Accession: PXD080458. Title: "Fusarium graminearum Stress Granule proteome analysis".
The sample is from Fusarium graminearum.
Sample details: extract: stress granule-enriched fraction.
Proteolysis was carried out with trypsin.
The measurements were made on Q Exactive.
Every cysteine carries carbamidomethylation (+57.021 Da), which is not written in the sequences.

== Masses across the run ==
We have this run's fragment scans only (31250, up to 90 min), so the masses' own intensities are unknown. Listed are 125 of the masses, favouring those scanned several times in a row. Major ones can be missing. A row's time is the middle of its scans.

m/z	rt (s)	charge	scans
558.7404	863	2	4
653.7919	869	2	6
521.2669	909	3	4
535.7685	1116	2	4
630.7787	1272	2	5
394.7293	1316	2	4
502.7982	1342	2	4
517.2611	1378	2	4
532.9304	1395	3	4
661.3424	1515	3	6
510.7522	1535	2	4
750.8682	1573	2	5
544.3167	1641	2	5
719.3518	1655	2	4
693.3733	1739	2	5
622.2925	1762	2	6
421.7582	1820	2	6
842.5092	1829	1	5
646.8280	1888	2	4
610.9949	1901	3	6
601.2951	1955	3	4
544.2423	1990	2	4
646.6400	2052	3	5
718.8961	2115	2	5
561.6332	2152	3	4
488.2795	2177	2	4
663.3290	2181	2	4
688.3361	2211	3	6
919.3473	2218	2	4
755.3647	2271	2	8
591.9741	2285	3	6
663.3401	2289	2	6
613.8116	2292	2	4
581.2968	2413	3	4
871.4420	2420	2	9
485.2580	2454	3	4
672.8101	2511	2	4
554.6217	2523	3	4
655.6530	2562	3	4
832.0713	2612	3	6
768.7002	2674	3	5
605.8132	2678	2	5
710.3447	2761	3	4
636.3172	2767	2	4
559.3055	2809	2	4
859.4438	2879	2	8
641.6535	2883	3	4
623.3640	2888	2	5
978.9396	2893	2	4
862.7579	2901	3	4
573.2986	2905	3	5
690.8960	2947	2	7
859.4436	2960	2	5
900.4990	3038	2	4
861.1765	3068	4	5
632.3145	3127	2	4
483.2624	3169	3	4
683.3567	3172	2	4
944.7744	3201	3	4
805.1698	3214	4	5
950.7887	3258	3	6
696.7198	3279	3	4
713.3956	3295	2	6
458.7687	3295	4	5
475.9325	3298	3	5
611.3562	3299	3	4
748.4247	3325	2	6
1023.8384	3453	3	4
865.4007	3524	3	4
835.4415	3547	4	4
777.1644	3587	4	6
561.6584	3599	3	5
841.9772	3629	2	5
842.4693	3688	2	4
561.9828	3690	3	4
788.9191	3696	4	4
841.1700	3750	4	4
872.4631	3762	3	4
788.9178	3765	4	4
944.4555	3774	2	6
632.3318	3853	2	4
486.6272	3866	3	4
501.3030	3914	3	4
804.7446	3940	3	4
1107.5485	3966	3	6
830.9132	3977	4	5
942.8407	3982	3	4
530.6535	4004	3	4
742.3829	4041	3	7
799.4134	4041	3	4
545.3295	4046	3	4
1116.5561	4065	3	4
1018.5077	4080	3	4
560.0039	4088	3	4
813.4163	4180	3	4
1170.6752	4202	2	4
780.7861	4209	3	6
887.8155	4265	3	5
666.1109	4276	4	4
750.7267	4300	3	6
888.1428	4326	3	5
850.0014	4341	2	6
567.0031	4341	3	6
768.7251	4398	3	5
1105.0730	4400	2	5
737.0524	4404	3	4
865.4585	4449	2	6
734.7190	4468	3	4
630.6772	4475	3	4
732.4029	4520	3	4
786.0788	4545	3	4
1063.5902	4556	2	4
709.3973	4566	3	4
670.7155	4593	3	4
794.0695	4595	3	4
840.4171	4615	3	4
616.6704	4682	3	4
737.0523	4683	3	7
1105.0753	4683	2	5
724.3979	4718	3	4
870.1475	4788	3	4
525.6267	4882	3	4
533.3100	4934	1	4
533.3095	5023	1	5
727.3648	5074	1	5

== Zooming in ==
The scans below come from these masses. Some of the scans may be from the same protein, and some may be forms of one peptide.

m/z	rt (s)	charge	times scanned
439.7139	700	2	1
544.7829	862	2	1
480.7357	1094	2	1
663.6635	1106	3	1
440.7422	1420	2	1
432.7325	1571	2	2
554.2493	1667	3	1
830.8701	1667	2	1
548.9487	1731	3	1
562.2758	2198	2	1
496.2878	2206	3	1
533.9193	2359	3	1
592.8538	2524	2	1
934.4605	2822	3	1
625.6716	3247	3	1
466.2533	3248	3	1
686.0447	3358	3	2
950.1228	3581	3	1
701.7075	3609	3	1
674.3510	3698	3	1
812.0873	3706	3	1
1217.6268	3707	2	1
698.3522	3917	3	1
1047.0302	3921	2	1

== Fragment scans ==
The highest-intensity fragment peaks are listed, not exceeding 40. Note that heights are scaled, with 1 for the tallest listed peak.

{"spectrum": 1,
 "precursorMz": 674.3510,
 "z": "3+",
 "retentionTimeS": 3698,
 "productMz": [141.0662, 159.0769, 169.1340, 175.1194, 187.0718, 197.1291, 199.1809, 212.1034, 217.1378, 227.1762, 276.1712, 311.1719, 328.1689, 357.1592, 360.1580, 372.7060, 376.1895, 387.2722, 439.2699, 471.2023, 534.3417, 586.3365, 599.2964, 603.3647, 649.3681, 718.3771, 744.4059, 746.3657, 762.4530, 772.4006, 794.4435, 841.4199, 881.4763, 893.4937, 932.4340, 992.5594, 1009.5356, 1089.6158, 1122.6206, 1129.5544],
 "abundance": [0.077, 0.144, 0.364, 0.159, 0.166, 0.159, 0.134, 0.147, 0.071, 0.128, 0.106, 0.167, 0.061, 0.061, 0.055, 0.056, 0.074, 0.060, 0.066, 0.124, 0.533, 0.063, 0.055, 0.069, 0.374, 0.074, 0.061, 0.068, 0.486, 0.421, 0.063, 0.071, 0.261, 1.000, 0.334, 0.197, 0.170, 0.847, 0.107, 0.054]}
Identified fragments:
175.1194  y1
387.2722  y3
534.3417  y4
649.3681  y5
762.4530  y6
893.4937  y7
992.5594  y8
1089.6158  y9
187.0718  b2
772.4006  b7
932.4340  b8
159.0769  a2
744.4059  a7
169.1340  int PV-CO
197.1291  int PV
212.1034  int PN
276.1712  int FK
311.1719  int PNV
328.1689  int PVM
357.1592  int VCP
360.1580  int MID
376.1895  int IDF
439.2699  int KPNV
471.2023  int PNVC
Candidate sequences:
1. GEFKPNVCPVMIDFLVR (confidence 99%)

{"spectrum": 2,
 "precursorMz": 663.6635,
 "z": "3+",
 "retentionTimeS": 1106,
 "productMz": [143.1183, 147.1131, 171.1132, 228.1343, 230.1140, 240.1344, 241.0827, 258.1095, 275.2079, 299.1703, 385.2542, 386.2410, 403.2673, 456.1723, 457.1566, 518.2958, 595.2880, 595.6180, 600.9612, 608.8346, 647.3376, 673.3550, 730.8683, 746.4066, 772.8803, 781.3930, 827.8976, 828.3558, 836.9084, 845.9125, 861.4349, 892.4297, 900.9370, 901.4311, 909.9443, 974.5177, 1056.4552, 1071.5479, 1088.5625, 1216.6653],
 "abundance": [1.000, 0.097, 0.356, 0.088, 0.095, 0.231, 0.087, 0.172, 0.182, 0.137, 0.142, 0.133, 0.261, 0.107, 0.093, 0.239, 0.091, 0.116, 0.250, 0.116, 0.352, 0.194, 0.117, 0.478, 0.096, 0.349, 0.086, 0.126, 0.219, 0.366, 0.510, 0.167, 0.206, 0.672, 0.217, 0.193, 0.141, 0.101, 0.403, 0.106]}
Identified fragments:
147.1131  y1
275.2079  y2
403.2673  y3
518.2958  y4
647.3376  y5
746.4066  y6
861.4349  y7
974.5177  y8
1088.5625  y9
1216.6653  y10
608.8346  y10(2+)
673.3550  y11(2+)
730.8683  y12(2+)
781.3930  y13(2+)
845.9125  y14(2+)
909.9443  y15(2+)
171.1132  b2
299.1703  b3
901.4311  b8
385.2542  y3-H2O
386.2410  y3-NH3
772.8803  y13-NH3(2+)
836.9084  y14-H2O(2+)
900.9370  y15-H2O(2+)
143.1183  a2
228.1343  int VQ
230.1140  int QE-CO
258.1095  int QE
Candidate sequences:
1. AVQETDEKNLDVEDQKK (confidence 99%)

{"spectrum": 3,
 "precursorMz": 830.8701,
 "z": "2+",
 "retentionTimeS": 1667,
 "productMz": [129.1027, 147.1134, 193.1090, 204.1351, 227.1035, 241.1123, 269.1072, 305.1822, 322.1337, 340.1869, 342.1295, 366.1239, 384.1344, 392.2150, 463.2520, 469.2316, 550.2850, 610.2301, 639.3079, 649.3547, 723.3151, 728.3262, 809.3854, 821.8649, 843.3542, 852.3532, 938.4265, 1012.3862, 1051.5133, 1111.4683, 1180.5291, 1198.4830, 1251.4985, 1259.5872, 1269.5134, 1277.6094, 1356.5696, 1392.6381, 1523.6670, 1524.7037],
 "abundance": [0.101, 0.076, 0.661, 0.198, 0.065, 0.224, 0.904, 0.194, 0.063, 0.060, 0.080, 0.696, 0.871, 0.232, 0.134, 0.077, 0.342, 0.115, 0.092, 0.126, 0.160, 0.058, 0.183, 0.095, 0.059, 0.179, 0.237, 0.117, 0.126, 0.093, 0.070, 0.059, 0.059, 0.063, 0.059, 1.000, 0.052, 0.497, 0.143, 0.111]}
Identified fragments:
147.1134  y1
204.1351  y2
305.1822  y3
392.2150  y4
463.2520  y5
550.2850  y6
649.3547  y7
809.3854  y8
938.4265  y9
1051.5133  y10
1277.6094  y12
639.3079  y12(2+)
1392.6381  y13
1523.6670  y14
269.1072  b2
384.1344  b3
610.2301  b5
723.3151  b6
852.3532  b7
1012.3862  b8
1111.4683  b9
1198.4830  b10
1356.5696  b12
129.1027  y1-H2O
1259.5872  y12-H2O
366.1239  b3-H2O
241.1123  a2
821.8649  prec-H2O(2+)
227.1035  int PE
340.1869  int PEI
342.1295  int DPE
469.2316  int PEIE
728.3262  int PEIECV
Candidate sequences:
1. HMDPEIECVSASTGK (confidence 99%)

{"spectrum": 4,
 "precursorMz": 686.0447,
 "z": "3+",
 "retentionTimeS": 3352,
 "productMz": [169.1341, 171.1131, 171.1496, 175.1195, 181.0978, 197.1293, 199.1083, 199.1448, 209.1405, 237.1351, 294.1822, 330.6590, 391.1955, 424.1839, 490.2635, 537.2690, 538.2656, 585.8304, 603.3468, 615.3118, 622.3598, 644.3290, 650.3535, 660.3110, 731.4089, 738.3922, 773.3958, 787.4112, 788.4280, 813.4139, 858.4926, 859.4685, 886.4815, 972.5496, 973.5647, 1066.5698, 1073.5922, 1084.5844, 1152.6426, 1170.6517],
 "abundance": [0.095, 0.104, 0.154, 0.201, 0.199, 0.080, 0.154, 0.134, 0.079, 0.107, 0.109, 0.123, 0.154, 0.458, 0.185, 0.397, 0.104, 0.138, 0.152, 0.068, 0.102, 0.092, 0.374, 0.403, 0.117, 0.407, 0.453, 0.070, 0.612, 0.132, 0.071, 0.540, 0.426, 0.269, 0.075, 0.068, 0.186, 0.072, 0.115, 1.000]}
Identified fragments:
175.1195  y1
391.1955  y3
490.2635  y4
603.3468  y5
731.4089  y6
788.4280  y7
859.4685  y8
972.5496  y9
1073.5922  y10
1170.6517  y11
585.8304  y11(2+)
237.1351  b2
660.3110  b6
330.6590  b6(2+)
773.3958  b7
886.4815  b8
1084.5844  b10
1152.6426  y11-H2O
1066.5698  b10-H2O
209.1405  a2
169.1341  int VP-CO
171.1131  int PT-CO
181.0978  int PT-H2O
197.1293  int VP
199.1083  int PT
294.1822  int VPP
424.1839  int PPND
537.2690  int PPNDI
650.3535  int PPNDII
Candidate sequences:
1. HVPPNDIIPTLAGQLVTDR (confidence 99%)

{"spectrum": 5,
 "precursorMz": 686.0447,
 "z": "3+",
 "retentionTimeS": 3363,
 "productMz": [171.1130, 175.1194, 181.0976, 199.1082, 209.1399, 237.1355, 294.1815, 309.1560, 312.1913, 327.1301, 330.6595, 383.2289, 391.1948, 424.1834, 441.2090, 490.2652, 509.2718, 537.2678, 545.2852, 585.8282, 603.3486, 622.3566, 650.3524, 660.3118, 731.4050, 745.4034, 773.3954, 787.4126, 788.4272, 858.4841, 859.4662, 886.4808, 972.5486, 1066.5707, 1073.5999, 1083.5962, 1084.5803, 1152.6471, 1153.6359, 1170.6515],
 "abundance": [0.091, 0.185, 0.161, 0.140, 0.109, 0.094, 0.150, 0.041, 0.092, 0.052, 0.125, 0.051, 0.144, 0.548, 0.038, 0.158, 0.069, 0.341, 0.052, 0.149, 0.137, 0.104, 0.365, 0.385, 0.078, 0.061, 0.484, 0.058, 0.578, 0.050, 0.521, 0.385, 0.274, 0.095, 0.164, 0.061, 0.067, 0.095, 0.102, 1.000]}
Same precursor as scan 4 and at about the same time. Recurring here: that scan's y5, y6, y7, y8, y9, y10, y11 and y11(2+).
Identified fragments:
175.1194  y1
391.1948  y3
490.2652  y4
603.3486  y5
731.4050  y6
788.4272  y7
859.4662  y8
972.5486  y9
1073.5999  y10
1170.6515  y11
585.8282  y11(2+)
237.1355  b2
545.2852  b5
660.3118  b6
330.6595  b6(2+)
773.3954  b7
886.4808  b8
1084.5803  b10
1152.6471  y11-H2O
1066.5707  b10-H2O
209.1399  a2
745.4034  a7
858.4841  a8
171.1130  int PT-CO
181.0976  int PT-H2O
199.1082  int PT
294.1815  int VPP
309.1560  int PPN
312.1913  int IPT
327.1301  int PND
383.2289  int PTLA
424.1834  int PPND
537.2678  int PPNDI
650.3524  int PPNDII
Candidate sequences:
1. HVPPNDIIPTLAGQLVTDR (confidence 99%)

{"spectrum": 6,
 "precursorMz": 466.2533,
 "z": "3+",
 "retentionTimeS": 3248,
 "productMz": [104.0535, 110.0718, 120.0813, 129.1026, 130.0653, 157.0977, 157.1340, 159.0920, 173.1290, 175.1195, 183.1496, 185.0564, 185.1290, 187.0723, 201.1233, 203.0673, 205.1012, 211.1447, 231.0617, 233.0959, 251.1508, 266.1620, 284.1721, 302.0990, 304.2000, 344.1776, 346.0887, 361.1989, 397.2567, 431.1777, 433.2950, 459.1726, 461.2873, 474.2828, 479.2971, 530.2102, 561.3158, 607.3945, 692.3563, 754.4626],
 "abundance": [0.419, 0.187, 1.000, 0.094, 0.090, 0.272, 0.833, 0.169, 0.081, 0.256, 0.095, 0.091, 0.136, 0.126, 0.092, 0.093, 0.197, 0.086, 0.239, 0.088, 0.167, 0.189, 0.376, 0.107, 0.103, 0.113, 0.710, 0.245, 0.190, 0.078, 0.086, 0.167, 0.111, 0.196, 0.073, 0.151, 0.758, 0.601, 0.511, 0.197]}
Identified fragments:
284.1721  y2
397.2567  y3
607.3945  y5
304.2000  y5(2+)
754.4626  y6
185.1290  b2
530.2102  b5
129.1026  y1-H2O
266.1620  y2-H2O
157.1340  a2
346.0887  int DDD
459.1726  int IDDD
461.2873  int PILH
110.0718  imm H
120.0813  imm F
Candidate sequences:
1. AIDDDLFPILHK (confidence 99%)

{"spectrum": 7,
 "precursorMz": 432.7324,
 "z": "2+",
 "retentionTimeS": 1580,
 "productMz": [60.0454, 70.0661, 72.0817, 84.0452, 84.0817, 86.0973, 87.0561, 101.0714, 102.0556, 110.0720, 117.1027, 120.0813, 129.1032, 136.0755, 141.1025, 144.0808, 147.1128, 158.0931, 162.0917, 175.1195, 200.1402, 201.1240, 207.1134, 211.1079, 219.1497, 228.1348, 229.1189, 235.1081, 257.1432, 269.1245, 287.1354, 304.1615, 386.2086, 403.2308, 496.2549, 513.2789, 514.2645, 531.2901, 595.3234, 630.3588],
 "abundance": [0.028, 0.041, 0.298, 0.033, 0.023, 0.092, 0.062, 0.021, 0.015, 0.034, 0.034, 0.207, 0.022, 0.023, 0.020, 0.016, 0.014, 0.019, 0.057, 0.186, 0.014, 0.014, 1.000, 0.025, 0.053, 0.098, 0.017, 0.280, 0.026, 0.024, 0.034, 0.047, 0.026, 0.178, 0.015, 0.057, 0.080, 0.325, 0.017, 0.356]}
Identified fragments:
175.1195  y1
304.1615  y2
403.2308  y3
531.2901  y4
630.3588  y5
235.1081  b2
158.0931  y1-NH3
287.1354  y2-NH3
386.2086  y3-NH3
513.2789  y4-H2O
514.2645  y4-NH3
257.1432  y4-H2O(2+)
60.0454  a1
207.1134  a2
200.1402  int VQ-CO
201.1240  int VE-CO
211.1079  int VE-H2O
228.1348  int VQ
229.1189  int VE
72.0817  imm V
84.0452  imm E-H2O
101.0714  imm Q
102.0556  imm E
120.0813  imm F
Candidate sequences:
1. SFVQVER (confidence 99%)

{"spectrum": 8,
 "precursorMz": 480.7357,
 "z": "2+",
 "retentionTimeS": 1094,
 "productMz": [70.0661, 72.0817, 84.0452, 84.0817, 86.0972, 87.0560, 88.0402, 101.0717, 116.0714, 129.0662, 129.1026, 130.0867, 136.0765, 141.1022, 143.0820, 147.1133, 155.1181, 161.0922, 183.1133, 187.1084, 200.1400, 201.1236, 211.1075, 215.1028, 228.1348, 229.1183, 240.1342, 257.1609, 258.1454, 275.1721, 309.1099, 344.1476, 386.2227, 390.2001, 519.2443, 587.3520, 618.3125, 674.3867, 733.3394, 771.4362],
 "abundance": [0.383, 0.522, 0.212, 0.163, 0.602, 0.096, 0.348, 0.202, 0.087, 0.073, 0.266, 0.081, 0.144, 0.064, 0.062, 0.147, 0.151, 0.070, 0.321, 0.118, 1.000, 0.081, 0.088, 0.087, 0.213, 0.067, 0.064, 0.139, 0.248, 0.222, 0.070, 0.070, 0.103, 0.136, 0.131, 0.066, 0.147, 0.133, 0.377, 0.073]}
Identified fragments:
147.1133  y1
275.1721  y2
390.2001  y3
519.2443  y4
618.3125  y5
733.3394  y6
228.1348  b2
129.1026  y1-H2O
130.0867  y1-NH3
257.1609  y2-H2O
258.1454  y2-NH3
211.1075  b2-NH3
87.0560  a1
200.1400  a2
187.1084  int DV-CO
201.1236  int LD-CO
215.1028  int DV
229.1183  int LD
344.1476  int DVE
72.0817  imm V
84.0452  imm E-H2O
84.0817  imm K-NH3
86.0972  imm L/I
88.0402  imm D
101.0717  imm Q
Candidate sequences:
1. NLDVEDQK (confidence 99%)

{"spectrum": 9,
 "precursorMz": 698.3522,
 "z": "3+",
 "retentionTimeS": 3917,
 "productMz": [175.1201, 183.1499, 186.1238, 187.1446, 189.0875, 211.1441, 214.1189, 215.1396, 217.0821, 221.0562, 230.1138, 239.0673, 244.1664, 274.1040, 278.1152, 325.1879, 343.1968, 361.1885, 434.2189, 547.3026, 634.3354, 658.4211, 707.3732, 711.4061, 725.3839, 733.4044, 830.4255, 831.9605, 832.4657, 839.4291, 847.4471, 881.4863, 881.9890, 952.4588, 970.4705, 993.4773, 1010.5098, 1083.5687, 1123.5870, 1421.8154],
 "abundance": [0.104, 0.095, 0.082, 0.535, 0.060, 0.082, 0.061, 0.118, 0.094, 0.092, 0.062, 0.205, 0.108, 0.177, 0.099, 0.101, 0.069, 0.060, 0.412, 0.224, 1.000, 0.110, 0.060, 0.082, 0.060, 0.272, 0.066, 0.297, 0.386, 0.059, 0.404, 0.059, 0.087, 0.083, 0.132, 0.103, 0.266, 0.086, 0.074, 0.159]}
Identified fragments:
175.1201  y1
434.2189  y4
547.3026  y5
634.3354  y6
733.4044  y7
847.4471  y8
1010.5098  y9
1123.5870  y10
217.0821  b2
274.1040  b3
725.3839  b8
839.4291  b10
970.4705  b11
830.4255  y8-NH3
993.4773  y9-NH3
707.3732  b8-H2O
952.4588  b11-H2O
189.0875  a2
183.1499  int PL-CO
186.1238  int NV-CO
211.1441  int PL
214.1189  int NV
278.1152  int YN
325.1879  int GLGP
Candidate sequences:
1. SEGLGPLAGGMLYNVSLGMAR (confidence 99%)

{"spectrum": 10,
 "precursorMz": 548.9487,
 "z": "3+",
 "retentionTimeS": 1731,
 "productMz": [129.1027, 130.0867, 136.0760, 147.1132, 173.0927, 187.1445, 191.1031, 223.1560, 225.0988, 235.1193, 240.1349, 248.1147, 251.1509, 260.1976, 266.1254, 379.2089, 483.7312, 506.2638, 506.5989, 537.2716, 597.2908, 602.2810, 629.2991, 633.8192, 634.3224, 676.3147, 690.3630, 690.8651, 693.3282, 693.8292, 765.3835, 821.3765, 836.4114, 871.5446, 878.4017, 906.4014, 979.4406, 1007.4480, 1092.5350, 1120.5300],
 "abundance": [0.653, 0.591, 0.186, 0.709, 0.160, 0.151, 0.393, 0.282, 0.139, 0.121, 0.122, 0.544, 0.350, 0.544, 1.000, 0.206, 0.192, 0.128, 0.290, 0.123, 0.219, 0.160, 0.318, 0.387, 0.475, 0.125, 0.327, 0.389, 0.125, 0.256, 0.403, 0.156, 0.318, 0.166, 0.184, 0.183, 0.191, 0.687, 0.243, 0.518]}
Identified fragments:
147.1132  y1
260.1976  y2
676.3147  y6
633.8192  y11(2+)
690.3630  y12(2+)
506.2638  y13(3+)
266.1254  b3
379.2089  b4
693.3282  b13(2+)
129.1027  y1-H2O
130.0867  y1-NH3
248.1147  b3-H2O
136.0760  imm Y
634.3224  y11(2+) M+1
690.8651  y12(2+) M+1
Candidate sequences:
1. GAHLTGYIRDDGEIK (confidence 90%)

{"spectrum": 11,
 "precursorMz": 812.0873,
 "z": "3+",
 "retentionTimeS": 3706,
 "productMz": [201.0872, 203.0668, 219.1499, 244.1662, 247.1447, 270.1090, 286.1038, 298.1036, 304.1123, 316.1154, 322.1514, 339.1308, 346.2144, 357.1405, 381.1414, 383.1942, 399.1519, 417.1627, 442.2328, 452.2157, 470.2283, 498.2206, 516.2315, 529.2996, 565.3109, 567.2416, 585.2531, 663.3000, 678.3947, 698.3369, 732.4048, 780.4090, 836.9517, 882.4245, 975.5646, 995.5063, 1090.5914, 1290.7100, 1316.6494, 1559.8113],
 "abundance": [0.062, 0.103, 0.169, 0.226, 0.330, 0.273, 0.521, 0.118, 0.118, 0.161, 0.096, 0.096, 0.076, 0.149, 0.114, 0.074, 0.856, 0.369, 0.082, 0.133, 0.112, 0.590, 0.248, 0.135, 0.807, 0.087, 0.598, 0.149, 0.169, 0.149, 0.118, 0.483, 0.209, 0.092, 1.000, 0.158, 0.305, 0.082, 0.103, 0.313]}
Identified fragments:
244.1662  y2
565.3109  y5
678.3947  y6
975.5646  y9
1090.5914  y10
1290.7100  y12
1559.8113  y15
780.4090  y15(2+)
836.9517  y16(2+)
201.0872  b2
316.1154  b3
417.1627  b4
516.2315  b5
663.3000  b6
298.1036  b3-H2O
399.1519  b4-H2O
498.2206  b5-H2O
203.0668  int SD
219.1499  int VF-CO
247.1447  int VF
270.1090  int PGD
286.1038  int SDT-H2O
304.1123  int SDT
322.1514  int PSH
346.2144  int VFV
357.1405  int PGDS
383.1942  int LPGD
470.2283  int PGDSI
585.2531  int PGDSID
Candidate sequences:
1. [Acetyl]-ASDTVFVLPGDSIDPSLIPSHPK (confidence 99%)

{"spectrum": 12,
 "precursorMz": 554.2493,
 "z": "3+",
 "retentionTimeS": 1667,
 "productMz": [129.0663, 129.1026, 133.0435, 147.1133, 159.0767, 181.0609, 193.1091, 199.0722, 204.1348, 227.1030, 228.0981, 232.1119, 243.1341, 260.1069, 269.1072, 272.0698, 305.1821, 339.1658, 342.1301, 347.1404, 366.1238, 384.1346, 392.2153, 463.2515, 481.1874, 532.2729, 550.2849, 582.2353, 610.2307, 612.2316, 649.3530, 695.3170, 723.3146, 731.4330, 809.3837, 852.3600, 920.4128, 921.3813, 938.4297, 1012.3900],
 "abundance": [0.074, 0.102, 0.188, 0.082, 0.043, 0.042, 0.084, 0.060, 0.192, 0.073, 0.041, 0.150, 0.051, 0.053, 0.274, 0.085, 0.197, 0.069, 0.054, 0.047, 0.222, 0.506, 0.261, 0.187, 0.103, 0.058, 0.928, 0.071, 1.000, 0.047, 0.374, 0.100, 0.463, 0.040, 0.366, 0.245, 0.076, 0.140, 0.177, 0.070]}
The same neutral mass as scan 3, at another charge and at about the same time. Recurring here: that scan's y2, y3, y4, y5, y6, y7, y8 and y9.
Identified fragments:
147.1133  y1
204.1348  y2
305.1821  y3
392.2153  y4
463.2515  y5
550.2849  y6
649.3530  y7
809.3837  y8
938.4297  y9
269.1072  b2
384.1346  b3
481.1874  b4
610.2307  b5
723.3146  b6
852.3600  b7
1012.3900  b8
129.1026  y1-H2O
532.2729  y6-H2O
920.4128  y9-H2O
366.1238  b3-H2O
582.2353  a5
695.3170  a6
159.0767  int SA
227.1030  int PE
232.1119  int CV-CO
243.1341  int EI
260.1069  int CV
342.1301  int DPE
347.1404  int CVS
133.0435  imm C(cam)
Candidate sequences:
1. HMDPEIECVSASTGK (confidence 99%)

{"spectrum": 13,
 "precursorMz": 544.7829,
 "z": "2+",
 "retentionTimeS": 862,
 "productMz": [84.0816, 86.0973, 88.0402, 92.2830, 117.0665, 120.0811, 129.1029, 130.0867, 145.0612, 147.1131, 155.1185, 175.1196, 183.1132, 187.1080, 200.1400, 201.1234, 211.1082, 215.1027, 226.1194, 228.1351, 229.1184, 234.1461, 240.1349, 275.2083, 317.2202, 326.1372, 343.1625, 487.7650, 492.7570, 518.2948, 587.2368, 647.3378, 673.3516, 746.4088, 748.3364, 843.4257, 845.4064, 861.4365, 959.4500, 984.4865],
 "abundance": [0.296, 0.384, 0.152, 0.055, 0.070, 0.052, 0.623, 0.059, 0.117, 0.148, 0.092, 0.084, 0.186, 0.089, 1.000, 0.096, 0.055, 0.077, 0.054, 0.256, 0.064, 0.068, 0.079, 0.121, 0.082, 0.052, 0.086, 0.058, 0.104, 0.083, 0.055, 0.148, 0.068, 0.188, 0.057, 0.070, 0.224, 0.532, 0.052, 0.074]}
Against scan 8, this peptide measures about 128.09 Da heavier. Recurring here: that scan's b2 and y1. Shifted by that mass: scan 8's y3 to 518.2948 (y4 here), y4 to 647.3378 (y5 here), y5 to 746.4088 (y6 here), y6 to 861.4365 (y7 here).
Identified fragments:
147.1131  y1
275.2083  y2
518.2948  y4
647.3378  y5
746.4088  y6
861.4365  y7
487.7650  y8(2+)
228.1351  b2
343.1625  b3
129.1029  y1-H2O
130.0867  y1-NH3
843.4257  y7-H2O
211.1082  b2-NH3
326.1372  b3-NH3
200.1400  a2
187.1080  int DV-CO
201.1234  int LD-CO
215.1027  int DV
229.1184  int LD
84.0816  imm K-NH3
86.0973  imm L/I
88.0402  imm D
Candidate sequences:
1. NLDVEDQKK (confidence 99%)

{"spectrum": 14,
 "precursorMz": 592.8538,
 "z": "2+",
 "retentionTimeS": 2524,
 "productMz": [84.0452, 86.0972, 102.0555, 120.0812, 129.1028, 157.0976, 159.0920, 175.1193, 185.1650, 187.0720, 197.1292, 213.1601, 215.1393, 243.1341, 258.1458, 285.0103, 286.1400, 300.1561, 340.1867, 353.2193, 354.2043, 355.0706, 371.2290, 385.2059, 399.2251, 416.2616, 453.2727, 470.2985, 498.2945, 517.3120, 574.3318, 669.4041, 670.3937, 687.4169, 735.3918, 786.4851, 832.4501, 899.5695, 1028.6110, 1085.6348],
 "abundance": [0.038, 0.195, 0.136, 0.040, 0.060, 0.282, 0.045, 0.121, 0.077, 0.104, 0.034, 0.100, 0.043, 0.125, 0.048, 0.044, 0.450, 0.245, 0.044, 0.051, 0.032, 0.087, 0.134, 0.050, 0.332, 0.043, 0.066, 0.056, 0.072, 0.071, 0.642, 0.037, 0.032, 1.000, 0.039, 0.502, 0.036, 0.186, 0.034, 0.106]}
Identified fragments:
175.1193  y1
416.2616  y3
517.3120  y4
574.3318  y5
687.4169  y6
786.4851  y7
899.5695  y8
1028.6110  y9
1085.6348  y10
157.0976  b2
286.1400  b3
399.2251  b4
498.2945  b5
669.4041  y6-H2O
670.3937  y6-NH3
129.1028  a2
258.1458  a3
371.2290  a4
470.2985  a5
185.1650  int LV-CO
187.0720  int GE
197.1292  int TI-H2O
213.1601  int LV
215.1393  int TI
243.1341  int EL
300.1561  int GEL
84.0452  imm E-H2O
86.0972  imm L/I
102.0555  imm E
Candidate sequences:
1. VGELVIGTIQR (confidence 99%)

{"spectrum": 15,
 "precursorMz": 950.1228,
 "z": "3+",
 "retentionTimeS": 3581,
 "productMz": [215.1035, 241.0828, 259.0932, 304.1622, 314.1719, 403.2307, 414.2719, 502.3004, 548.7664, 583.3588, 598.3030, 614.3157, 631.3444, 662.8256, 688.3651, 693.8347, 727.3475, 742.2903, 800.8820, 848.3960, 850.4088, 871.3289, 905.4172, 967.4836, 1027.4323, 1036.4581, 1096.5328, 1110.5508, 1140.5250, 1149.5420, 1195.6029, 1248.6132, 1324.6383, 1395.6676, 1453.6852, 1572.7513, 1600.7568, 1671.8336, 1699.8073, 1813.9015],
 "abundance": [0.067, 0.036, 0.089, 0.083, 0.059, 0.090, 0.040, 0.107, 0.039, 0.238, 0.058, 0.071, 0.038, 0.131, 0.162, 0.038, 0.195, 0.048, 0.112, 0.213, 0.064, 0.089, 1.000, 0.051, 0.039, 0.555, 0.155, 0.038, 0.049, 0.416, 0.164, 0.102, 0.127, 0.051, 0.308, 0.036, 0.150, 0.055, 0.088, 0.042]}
Identified fragments:
304.1622  y2
403.2307  y3
502.3004  y4
631.3444  y5
688.3651  y6
848.3960  y7
905.4172  y8
1036.4581  y9
1149.5420  y10
1248.6132  y11
1395.6676  y12
215.1035  b2
314.1719  b3
583.3588  b5
967.4836  b9
1096.5328  b10
548.7664  b10(2+)
1195.6029  b11
598.3030  b11(2+)
1324.6383  b12
662.8256  b12(2+)
1453.6852  b13
727.3475  b13(2+)
1600.7568  b14
800.8820  b14(2+)
850.4088  b15(2+)
614.3157  y5-NH3
1572.7513  a14
241.0828  int EE-H2O
259.0932  int EE
Candidate sequences:
1. DVVLRPGDDEVEEFVLMGCGEVVER (confidence 99%)

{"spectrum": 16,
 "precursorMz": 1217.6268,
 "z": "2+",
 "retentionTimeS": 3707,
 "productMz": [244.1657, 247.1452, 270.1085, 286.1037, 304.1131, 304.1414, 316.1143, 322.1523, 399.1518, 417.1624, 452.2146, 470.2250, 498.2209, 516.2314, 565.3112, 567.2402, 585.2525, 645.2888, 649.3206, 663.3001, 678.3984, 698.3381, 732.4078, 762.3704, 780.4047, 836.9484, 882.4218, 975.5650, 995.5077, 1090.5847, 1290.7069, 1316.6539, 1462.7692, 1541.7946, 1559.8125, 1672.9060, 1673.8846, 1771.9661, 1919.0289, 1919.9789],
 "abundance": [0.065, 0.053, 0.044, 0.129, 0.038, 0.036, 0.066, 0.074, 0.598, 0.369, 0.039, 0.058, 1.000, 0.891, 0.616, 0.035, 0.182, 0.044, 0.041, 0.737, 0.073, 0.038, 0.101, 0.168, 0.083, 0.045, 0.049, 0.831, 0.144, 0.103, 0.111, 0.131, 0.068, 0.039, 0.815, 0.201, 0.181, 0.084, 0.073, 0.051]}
Same neutral mass as scan 11, in a different charge state and at about the same time. Recurring here: scan 11's y5, y6, y9, y10, y12, y15, y15(2+) and y16(2+).
Identified fragments:
244.1657  y2
565.3112  y5
678.3984  y6
975.5650  y9
1090.5847  y10
1290.7069  y12
1462.7692  y14
1559.8125  y15
780.4047  y15(2+)
1672.9060  y16
836.9484  y16(2+)
1771.9661  y17
1919.0289  y18
316.1143  b3
417.1624  b4
516.2314  b5
663.3001  b6
762.3704  b7
1541.7946  y15-H2O
399.1518  b4-H2O
498.2209  b5-H2O
645.2888  b6-H2O
247.1452  int VF
270.1085  int PGD
286.1037  int SDT-H2O
304.1131  int SDT
304.1414  int PSH-H2O
322.1523  int PSH
470.2250  int PGDSI
585.2525  int PGDSID
Candidate sequences:
1. [Acetyl]-ASDTVFVLPGDSIDPSLIPSHPK (confidence 99%)

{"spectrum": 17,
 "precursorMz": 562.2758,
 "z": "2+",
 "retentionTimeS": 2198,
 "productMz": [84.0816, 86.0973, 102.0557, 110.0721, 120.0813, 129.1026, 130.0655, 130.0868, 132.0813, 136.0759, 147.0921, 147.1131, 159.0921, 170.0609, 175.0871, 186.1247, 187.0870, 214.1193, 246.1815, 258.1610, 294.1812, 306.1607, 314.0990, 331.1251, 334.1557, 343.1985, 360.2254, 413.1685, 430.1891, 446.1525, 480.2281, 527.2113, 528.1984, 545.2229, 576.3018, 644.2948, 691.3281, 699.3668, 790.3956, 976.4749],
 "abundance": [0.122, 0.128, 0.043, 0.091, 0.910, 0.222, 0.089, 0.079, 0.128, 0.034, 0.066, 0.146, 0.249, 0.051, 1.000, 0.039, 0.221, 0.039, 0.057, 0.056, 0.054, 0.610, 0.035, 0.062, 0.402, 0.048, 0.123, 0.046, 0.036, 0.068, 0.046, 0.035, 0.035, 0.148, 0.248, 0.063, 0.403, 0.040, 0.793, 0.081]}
Identified fragments:
147.1131  y1
246.1815  y2
360.2254  y3
576.3018  y5
691.3281  y6
790.3956  y7
976.4749  y8
334.1557  b2
129.1026  y1-H2O
130.0868  y1-NH3
343.1985  y3-NH3
480.2281  y8-NH3(2+)
306.1607  a2
186.1247  int NV-CO
214.1193  int NV
331.1251  int SEN
446.1525  int DSEN
84.0816  imm K-NH3
102.0557  imm E
120.0813  imm F
159.0921  imm W
Candidate sequences:
1. FWVDSENVK (confidence 99%)

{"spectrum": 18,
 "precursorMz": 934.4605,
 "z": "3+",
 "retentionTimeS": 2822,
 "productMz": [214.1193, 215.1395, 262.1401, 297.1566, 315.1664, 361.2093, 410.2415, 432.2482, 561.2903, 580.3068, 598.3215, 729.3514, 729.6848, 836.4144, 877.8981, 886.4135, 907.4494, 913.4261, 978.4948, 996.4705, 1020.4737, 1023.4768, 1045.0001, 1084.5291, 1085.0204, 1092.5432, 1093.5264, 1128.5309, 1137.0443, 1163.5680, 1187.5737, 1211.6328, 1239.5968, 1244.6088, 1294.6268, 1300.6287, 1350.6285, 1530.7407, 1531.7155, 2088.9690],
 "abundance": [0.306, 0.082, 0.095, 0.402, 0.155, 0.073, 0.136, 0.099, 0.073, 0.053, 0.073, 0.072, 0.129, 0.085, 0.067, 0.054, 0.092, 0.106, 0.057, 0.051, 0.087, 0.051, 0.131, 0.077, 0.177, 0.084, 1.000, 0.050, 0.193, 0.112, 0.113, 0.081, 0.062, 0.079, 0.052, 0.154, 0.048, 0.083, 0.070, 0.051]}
Identified fragments:
262.1401  y2
361.2093  y3
432.2482  y4
561.2903  y5
836.4144  y7
907.4494  y8
978.4948  y9
1092.5432  y10
1163.5680  y11
1300.6287  y12
1530.7407  y14
996.4705  y19(2+)
2088.9690  y20
1045.0001  y20(2+)
1093.5264  y21(2+)
1137.0443  y22(2+)
1187.5737  y23(2+)
1294.6268  y25(2+)
214.1193  b2
315.1664  b3
1084.5291  y21-H2O(2+)
1085.0204  y21-NH3(2+)
1128.5309  y22-NH3(2+)
297.1566  b3-H2O
410.2415  b4-H2O
598.3215  b6-H2O
215.1395  int TL
Candidate sequences:
1. NVTLTSPPSSSSLTEHANAAFQEAVDK (confidence 99%)

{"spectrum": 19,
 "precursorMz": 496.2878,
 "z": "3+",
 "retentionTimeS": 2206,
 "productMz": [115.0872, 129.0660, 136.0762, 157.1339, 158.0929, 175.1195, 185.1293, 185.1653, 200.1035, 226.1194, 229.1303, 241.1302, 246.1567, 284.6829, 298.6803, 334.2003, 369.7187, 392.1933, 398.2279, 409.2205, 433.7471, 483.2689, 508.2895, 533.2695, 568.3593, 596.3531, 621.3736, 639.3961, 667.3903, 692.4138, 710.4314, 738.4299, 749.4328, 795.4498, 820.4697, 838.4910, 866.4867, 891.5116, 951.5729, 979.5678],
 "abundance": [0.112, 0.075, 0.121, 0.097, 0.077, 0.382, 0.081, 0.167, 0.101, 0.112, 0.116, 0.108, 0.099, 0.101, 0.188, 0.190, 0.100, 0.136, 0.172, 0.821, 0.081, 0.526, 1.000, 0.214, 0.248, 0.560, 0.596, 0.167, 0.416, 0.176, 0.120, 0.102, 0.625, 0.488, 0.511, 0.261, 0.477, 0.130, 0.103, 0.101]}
Identified fragments:
175.1195  y1
246.1567  y2
409.2205  y3
508.2895  y4
621.3736  y5
692.4138  y6
749.4328  y7
820.4697  y8
891.5116  y9
483.2689  b4
596.3531  b5
298.6803  b5(2+)
667.3903  b6
334.2003  b6(2+)
738.4299  b7
369.7187  b7(2+)
795.4498  b8
398.2279  b8(2+)
866.4867  b9
433.7471  b9(2+)
979.5678  b10
158.0929  y1-NH3
229.1303  y2-NH3
392.1933  y3-NH3
241.1302  b2-NH3
568.3593  a5
639.3961  a6
710.4314  a7
838.4910  a9
951.5729  a10
129.0660  int AG
157.1339  int LA-CO
185.1293  int LA
200.1035  int AAG
226.1194  int PQ
136.0762  imm Y
Candidate sequences:
1. TRPQLAAGALVYAR (confidence 99%)

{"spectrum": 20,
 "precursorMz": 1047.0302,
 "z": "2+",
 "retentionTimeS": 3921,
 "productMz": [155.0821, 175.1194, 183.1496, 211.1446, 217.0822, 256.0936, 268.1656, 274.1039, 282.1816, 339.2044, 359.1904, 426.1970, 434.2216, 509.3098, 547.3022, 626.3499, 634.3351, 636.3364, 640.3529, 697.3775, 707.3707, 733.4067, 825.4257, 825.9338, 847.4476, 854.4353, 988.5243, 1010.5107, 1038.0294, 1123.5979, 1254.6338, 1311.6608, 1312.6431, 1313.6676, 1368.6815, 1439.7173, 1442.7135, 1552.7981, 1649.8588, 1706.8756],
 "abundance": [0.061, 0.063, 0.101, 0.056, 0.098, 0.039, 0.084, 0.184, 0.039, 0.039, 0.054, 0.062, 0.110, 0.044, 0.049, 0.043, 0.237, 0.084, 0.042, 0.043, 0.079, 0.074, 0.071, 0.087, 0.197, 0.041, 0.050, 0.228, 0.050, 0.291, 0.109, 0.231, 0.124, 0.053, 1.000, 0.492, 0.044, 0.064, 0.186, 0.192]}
The same neutral mass as scan 9, at another charge and at about the same time. Shared peaks include that scan's y1, y4, y5, y6, y7, y8, y9 and y10.
Identified fragments:
175.1194  y1
434.2216  y4
547.3022  y5
634.3351  y6
733.4067  y7
847.4476  y8
1010.5107  y9
1123.5979  y10
1254.6338  y11
1311.6608  y12
1368.6815  y13
1439.7173  y14
1552.7981  y15
1649.8588  y16
825.4257  y16(2+)
1706.8756  y17
217.0822  b2
274.1039  b3
256.0936  b3-H2O
426.1970  b5-H2O
636.3364  b7-H2O
707.3707  b8-H2O
1442.7135  b15-NH3
1038.0294  prec-H2O(2+)
155.0821  int GP
183.1496  int PL-CO
211.1446  int PL
268.1656  int LGP
282.1816  int PLA
339.2044  int GPLA
825.9338  y16(2+) M+1
Candidate sequences:
1. SEGLGPLAGGMLYNVSLGMAR (confidence 99%)

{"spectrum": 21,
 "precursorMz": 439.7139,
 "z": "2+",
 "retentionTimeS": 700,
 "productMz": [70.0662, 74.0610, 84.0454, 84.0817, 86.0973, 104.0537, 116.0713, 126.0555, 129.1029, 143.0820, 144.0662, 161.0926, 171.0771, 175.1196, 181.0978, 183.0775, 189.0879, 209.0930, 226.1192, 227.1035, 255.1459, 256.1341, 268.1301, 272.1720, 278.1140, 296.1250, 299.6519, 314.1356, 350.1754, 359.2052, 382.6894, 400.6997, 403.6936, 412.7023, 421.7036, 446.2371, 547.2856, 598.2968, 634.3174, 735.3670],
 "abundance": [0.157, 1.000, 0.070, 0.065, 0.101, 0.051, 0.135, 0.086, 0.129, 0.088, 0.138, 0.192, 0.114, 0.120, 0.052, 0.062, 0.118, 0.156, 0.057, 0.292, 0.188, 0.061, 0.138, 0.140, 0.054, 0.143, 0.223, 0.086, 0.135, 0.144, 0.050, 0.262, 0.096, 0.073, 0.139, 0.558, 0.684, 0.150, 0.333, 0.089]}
Identified fragments:
175.1196  y1
272.1720  y2
359.2052  y3
446.2371  y4
547.2856  y5
634.3174  y6
735.3670  y7
144.0662  b1
255.1459  y2-NH3
227.1035  b2-H2O
314.1356  b3-H2O
116.0713  a1
161.0926  int TS-CO
171.0771  int TS-H2O
189.0879  int TS
70.0662  imm P
74.0610  imm T
Candidate sequences:
1. [Acetyl]-TTSTSSPR (confidence 99%)

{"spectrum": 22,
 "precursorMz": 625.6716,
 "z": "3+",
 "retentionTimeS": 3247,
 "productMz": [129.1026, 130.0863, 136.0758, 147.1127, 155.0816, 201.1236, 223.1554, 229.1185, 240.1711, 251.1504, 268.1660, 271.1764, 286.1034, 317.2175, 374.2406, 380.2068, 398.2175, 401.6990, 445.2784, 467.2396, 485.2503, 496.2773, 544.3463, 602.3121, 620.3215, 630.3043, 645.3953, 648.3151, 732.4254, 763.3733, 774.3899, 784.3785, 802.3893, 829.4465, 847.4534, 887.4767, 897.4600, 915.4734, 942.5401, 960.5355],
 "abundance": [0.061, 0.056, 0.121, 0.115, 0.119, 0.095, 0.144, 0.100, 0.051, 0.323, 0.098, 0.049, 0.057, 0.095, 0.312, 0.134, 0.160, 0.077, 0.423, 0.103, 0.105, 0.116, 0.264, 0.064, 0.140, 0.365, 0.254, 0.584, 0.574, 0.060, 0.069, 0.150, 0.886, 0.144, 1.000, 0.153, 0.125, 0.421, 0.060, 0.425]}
Identified fragments:
147.1127  y1
317.2175  y3
374.2406  y4
445.2784  y5
544.3463  y6
645.3953  y7
732.4254  y8
847.4534  y9
960.5355  y10
251.1504  b2
398.2175  b3
485.2503  b4
648.3151  b5
802.3893  b7
401.6990  b7(2+)
915.4734  b8
129.1026  y1-H2O
130.0863  y1-NH3
829.4465  y9-H2O
380.2068  b3-H2O
467.2396  b4-H2O
630.3043  b5-H2O
784.3785  b7-H2O
897.4600  b8-H2O
223.1554  a2
620.3215  a5
774.3899  a7
887.4767  a8
155.0816  int PG
201.1236  int TV
229.1185  int LD
268.1660  int PGL
496.2773  int PGLLD
136.0758  imm Y
Candidate sequences:
1. HLFSYPGLLDSTVAGGIK (confidence 99%)

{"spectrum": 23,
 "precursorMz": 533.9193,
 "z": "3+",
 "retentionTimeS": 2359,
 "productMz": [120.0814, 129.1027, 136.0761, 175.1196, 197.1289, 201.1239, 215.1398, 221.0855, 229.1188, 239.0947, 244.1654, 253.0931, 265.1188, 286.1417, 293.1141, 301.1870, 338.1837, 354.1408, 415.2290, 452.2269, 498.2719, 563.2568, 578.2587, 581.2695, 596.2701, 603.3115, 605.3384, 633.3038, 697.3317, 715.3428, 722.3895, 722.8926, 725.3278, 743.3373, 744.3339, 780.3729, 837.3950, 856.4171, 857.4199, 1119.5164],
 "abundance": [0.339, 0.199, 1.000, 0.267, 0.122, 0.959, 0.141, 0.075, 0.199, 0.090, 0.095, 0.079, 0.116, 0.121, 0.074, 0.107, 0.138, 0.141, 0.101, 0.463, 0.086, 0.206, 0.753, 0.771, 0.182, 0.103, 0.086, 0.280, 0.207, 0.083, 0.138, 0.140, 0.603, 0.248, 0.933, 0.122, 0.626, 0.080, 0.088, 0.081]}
Identified fragments:
175.1196  y1
338.1837  y2
452.2269  y3
581.2695  y4
744.3339  y5
857.4199  y6
1119.5164  y8
596.2701  b5
743.3373  b6
856.4171  b7
563.2568  y4-H2O
578.2587  b5-H2O
725.3278  b6-H2O
215.1398  a2
715.3428  a6
253.0931  int HD
265.1188  int YE-CO
293.1141  int YE
354.1408  int THD
120.0814  imm F
136.0761  imm Y
Candidate sequences:
1. EITHDFLYENYR (confidence 99%)

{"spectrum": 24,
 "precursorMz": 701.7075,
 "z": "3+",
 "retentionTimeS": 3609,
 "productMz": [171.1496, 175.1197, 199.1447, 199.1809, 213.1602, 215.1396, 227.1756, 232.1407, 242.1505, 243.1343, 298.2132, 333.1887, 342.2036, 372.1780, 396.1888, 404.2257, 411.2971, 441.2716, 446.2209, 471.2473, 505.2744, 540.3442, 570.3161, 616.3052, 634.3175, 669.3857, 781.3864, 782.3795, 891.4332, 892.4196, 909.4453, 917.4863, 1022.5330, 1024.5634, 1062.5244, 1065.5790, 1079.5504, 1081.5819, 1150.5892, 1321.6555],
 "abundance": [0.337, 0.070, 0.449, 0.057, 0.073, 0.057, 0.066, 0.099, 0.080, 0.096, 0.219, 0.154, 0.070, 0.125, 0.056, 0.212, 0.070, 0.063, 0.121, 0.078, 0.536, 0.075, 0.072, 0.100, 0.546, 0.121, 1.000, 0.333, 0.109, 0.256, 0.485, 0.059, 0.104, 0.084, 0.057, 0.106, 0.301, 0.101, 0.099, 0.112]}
Identified fragments:
175.1197  y1
232.1407  y2
333.1887  y3
404.2257  y4
505.2744  y5
634.3175  y6
781.3864  y7
909.4453  y8
1022.5330  y9
1079.5504  y10
1150.5892  y11
1321.6555  y13
199.1447  b2
298.2132  b3
411.2971  b4
540.3442  b5
669.3857  b6
1024.5634  b10
1081.5819  b11
616.3052  y6-H2O
891.4332  y8-H2O
892.4196  y8-NH3
446.2209  y8-H2O(2+)
1062.5244  y10-NH3
171.1496  a2
213.1602  int VL
215.1396  int LE-CO
242.1505  int LQ
243.1343  int LE
342.2036  int VLE
372.1780  int LEE
441.2716  int VVLE
471.2473  int VLEE
Candidate sequences:
1. VVVLEELGNAGLQFETATGR (confidence 99%)

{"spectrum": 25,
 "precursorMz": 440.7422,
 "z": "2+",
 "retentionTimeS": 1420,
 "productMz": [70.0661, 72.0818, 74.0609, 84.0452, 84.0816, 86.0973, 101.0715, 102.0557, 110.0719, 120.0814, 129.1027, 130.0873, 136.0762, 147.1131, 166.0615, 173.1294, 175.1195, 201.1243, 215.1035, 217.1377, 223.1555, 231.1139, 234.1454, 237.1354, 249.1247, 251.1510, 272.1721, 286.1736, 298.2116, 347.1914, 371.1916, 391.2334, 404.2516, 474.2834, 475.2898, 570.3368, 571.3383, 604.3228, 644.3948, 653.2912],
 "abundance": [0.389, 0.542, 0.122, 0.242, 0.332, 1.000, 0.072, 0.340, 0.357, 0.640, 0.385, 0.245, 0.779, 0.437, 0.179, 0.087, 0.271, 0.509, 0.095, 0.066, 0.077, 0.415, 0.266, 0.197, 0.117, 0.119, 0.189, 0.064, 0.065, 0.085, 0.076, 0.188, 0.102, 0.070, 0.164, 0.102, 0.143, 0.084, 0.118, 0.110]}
Identified fragments: no assignments
Candidate sequences: unassigned

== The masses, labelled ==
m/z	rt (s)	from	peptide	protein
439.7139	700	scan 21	[Acetyl]-TTSTSSPR	Chromosome 2, complete genome (I1RKK9)
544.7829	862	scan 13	NLDVEDQKK	Ribosomal RNA-processing protein 40 (A0A4U9F230)
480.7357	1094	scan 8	NLDVEDQK	Ribosomal RNA-processing protein 40 (A0A4U9F230)
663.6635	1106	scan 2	AVQETDEKNLDVEDQKK	Ribosomal RNA-processing protein 40 (A0A4U9F230)
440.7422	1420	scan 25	unlabelled	-
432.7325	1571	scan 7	SFVQVER	Chromosome 2, complete genome (I1RKK9)
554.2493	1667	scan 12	HMDPEIECVSASTGK	Ribosomal RNA-processing protein 40 (A0A4U9F230)
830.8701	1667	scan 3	HMDPEIECVSASTGK	Ribosomal RNA-processing protein 40 (A0A4U9F230)
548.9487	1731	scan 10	GAHLTGYIRDDGEIK	Chromosome 2, complete genome (I1RKK9)
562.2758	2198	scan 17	FWVDSENVK	Ribosomal RNA-processing protein 40 (A0A4U9F230)
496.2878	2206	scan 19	TRPQLAAGALVYAR	Ribosomal RNA-processing protein 40 (A0A4U9F230)
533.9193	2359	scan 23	EITHDFLYENYR	Septin-type G domain-containing protein (A0A2H3G4F1)
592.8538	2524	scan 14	VGELVIGTIQR	Ribosomal RNA-processing protein 40 (A0A4U9F230)
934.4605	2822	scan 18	NVTLTSPPSSSSLTEHANAAFQEAVDK	Chromosome 2, complete genome (I1RKK9)
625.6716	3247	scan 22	HLFSYPGLLDSTVAGGIK	Chromosome 2, complete genome (I1RKK9)
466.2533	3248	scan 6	AIDDDLFPILHK	Chromosome 2, complete genome (I1RKK9)
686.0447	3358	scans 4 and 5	HVPPNDIIPTLAGQLVTDR	Ribosomal RNA-processing protein 40 (A0A4U9F230)
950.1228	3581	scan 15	DVVLRPGDDEVEEFVLMGCGEVVER	Chromosome 2, complete genome (I1RKK9)
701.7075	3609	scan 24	VVVLEELGNAGLQFETATGR	Ribosomal RNA-processing protein 40 (A0A4U9F230)
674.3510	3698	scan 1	GEFKPNVCPVMIDFLVR	Chromosome 2, complete genome (I1RKK9)
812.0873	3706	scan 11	[Acetyl]-ASDTVFVLPGDSIDPSLIPSHPK	Ribosomal RNA-processing protein 40 (A0A4U9F230)
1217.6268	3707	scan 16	[Acetyl]-ASDTVFVLPGDSIDPSLIPSHPK	Ribosomal RNA-processing protein 40 (A0A4U9F230)
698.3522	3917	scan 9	SEGLGPLAGGMLYNVSLGMAR	Ribosomal RNA-processing protein 40 (A0A4U9F230)
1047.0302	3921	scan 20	SEGLGPLAGGMLYNVSLGMAR	Ribosomal RNA-processing protein 40 (A0A4U9F230)

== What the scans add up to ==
- Scans 1, 6, 7, 10, 15, 18, 21 and 22: 8 peptides of Chromosome 2, complete genome (FG04420.1, I1RKK9, Gibberella zeae). These scans cover residues 2-9, 69-107, 120-126, 138-152, 161-178, 239-263 and 267-283 of its 314 residues.
- Scans 2, 3, 4, 5, 8, 9, 11, 12, 13, 14, 16, 17, 19, 20 and 24: 11 peptides of Ribosomal RNA-processing protein 40 (FUG_LOCUS55240, A0A4U9F230, Gibberella zeae). These scans cover residues 51-73, 84-102, 120-130, 161-174, 181-216, 229-248, 252-260 and 268-284 of its 294 residues.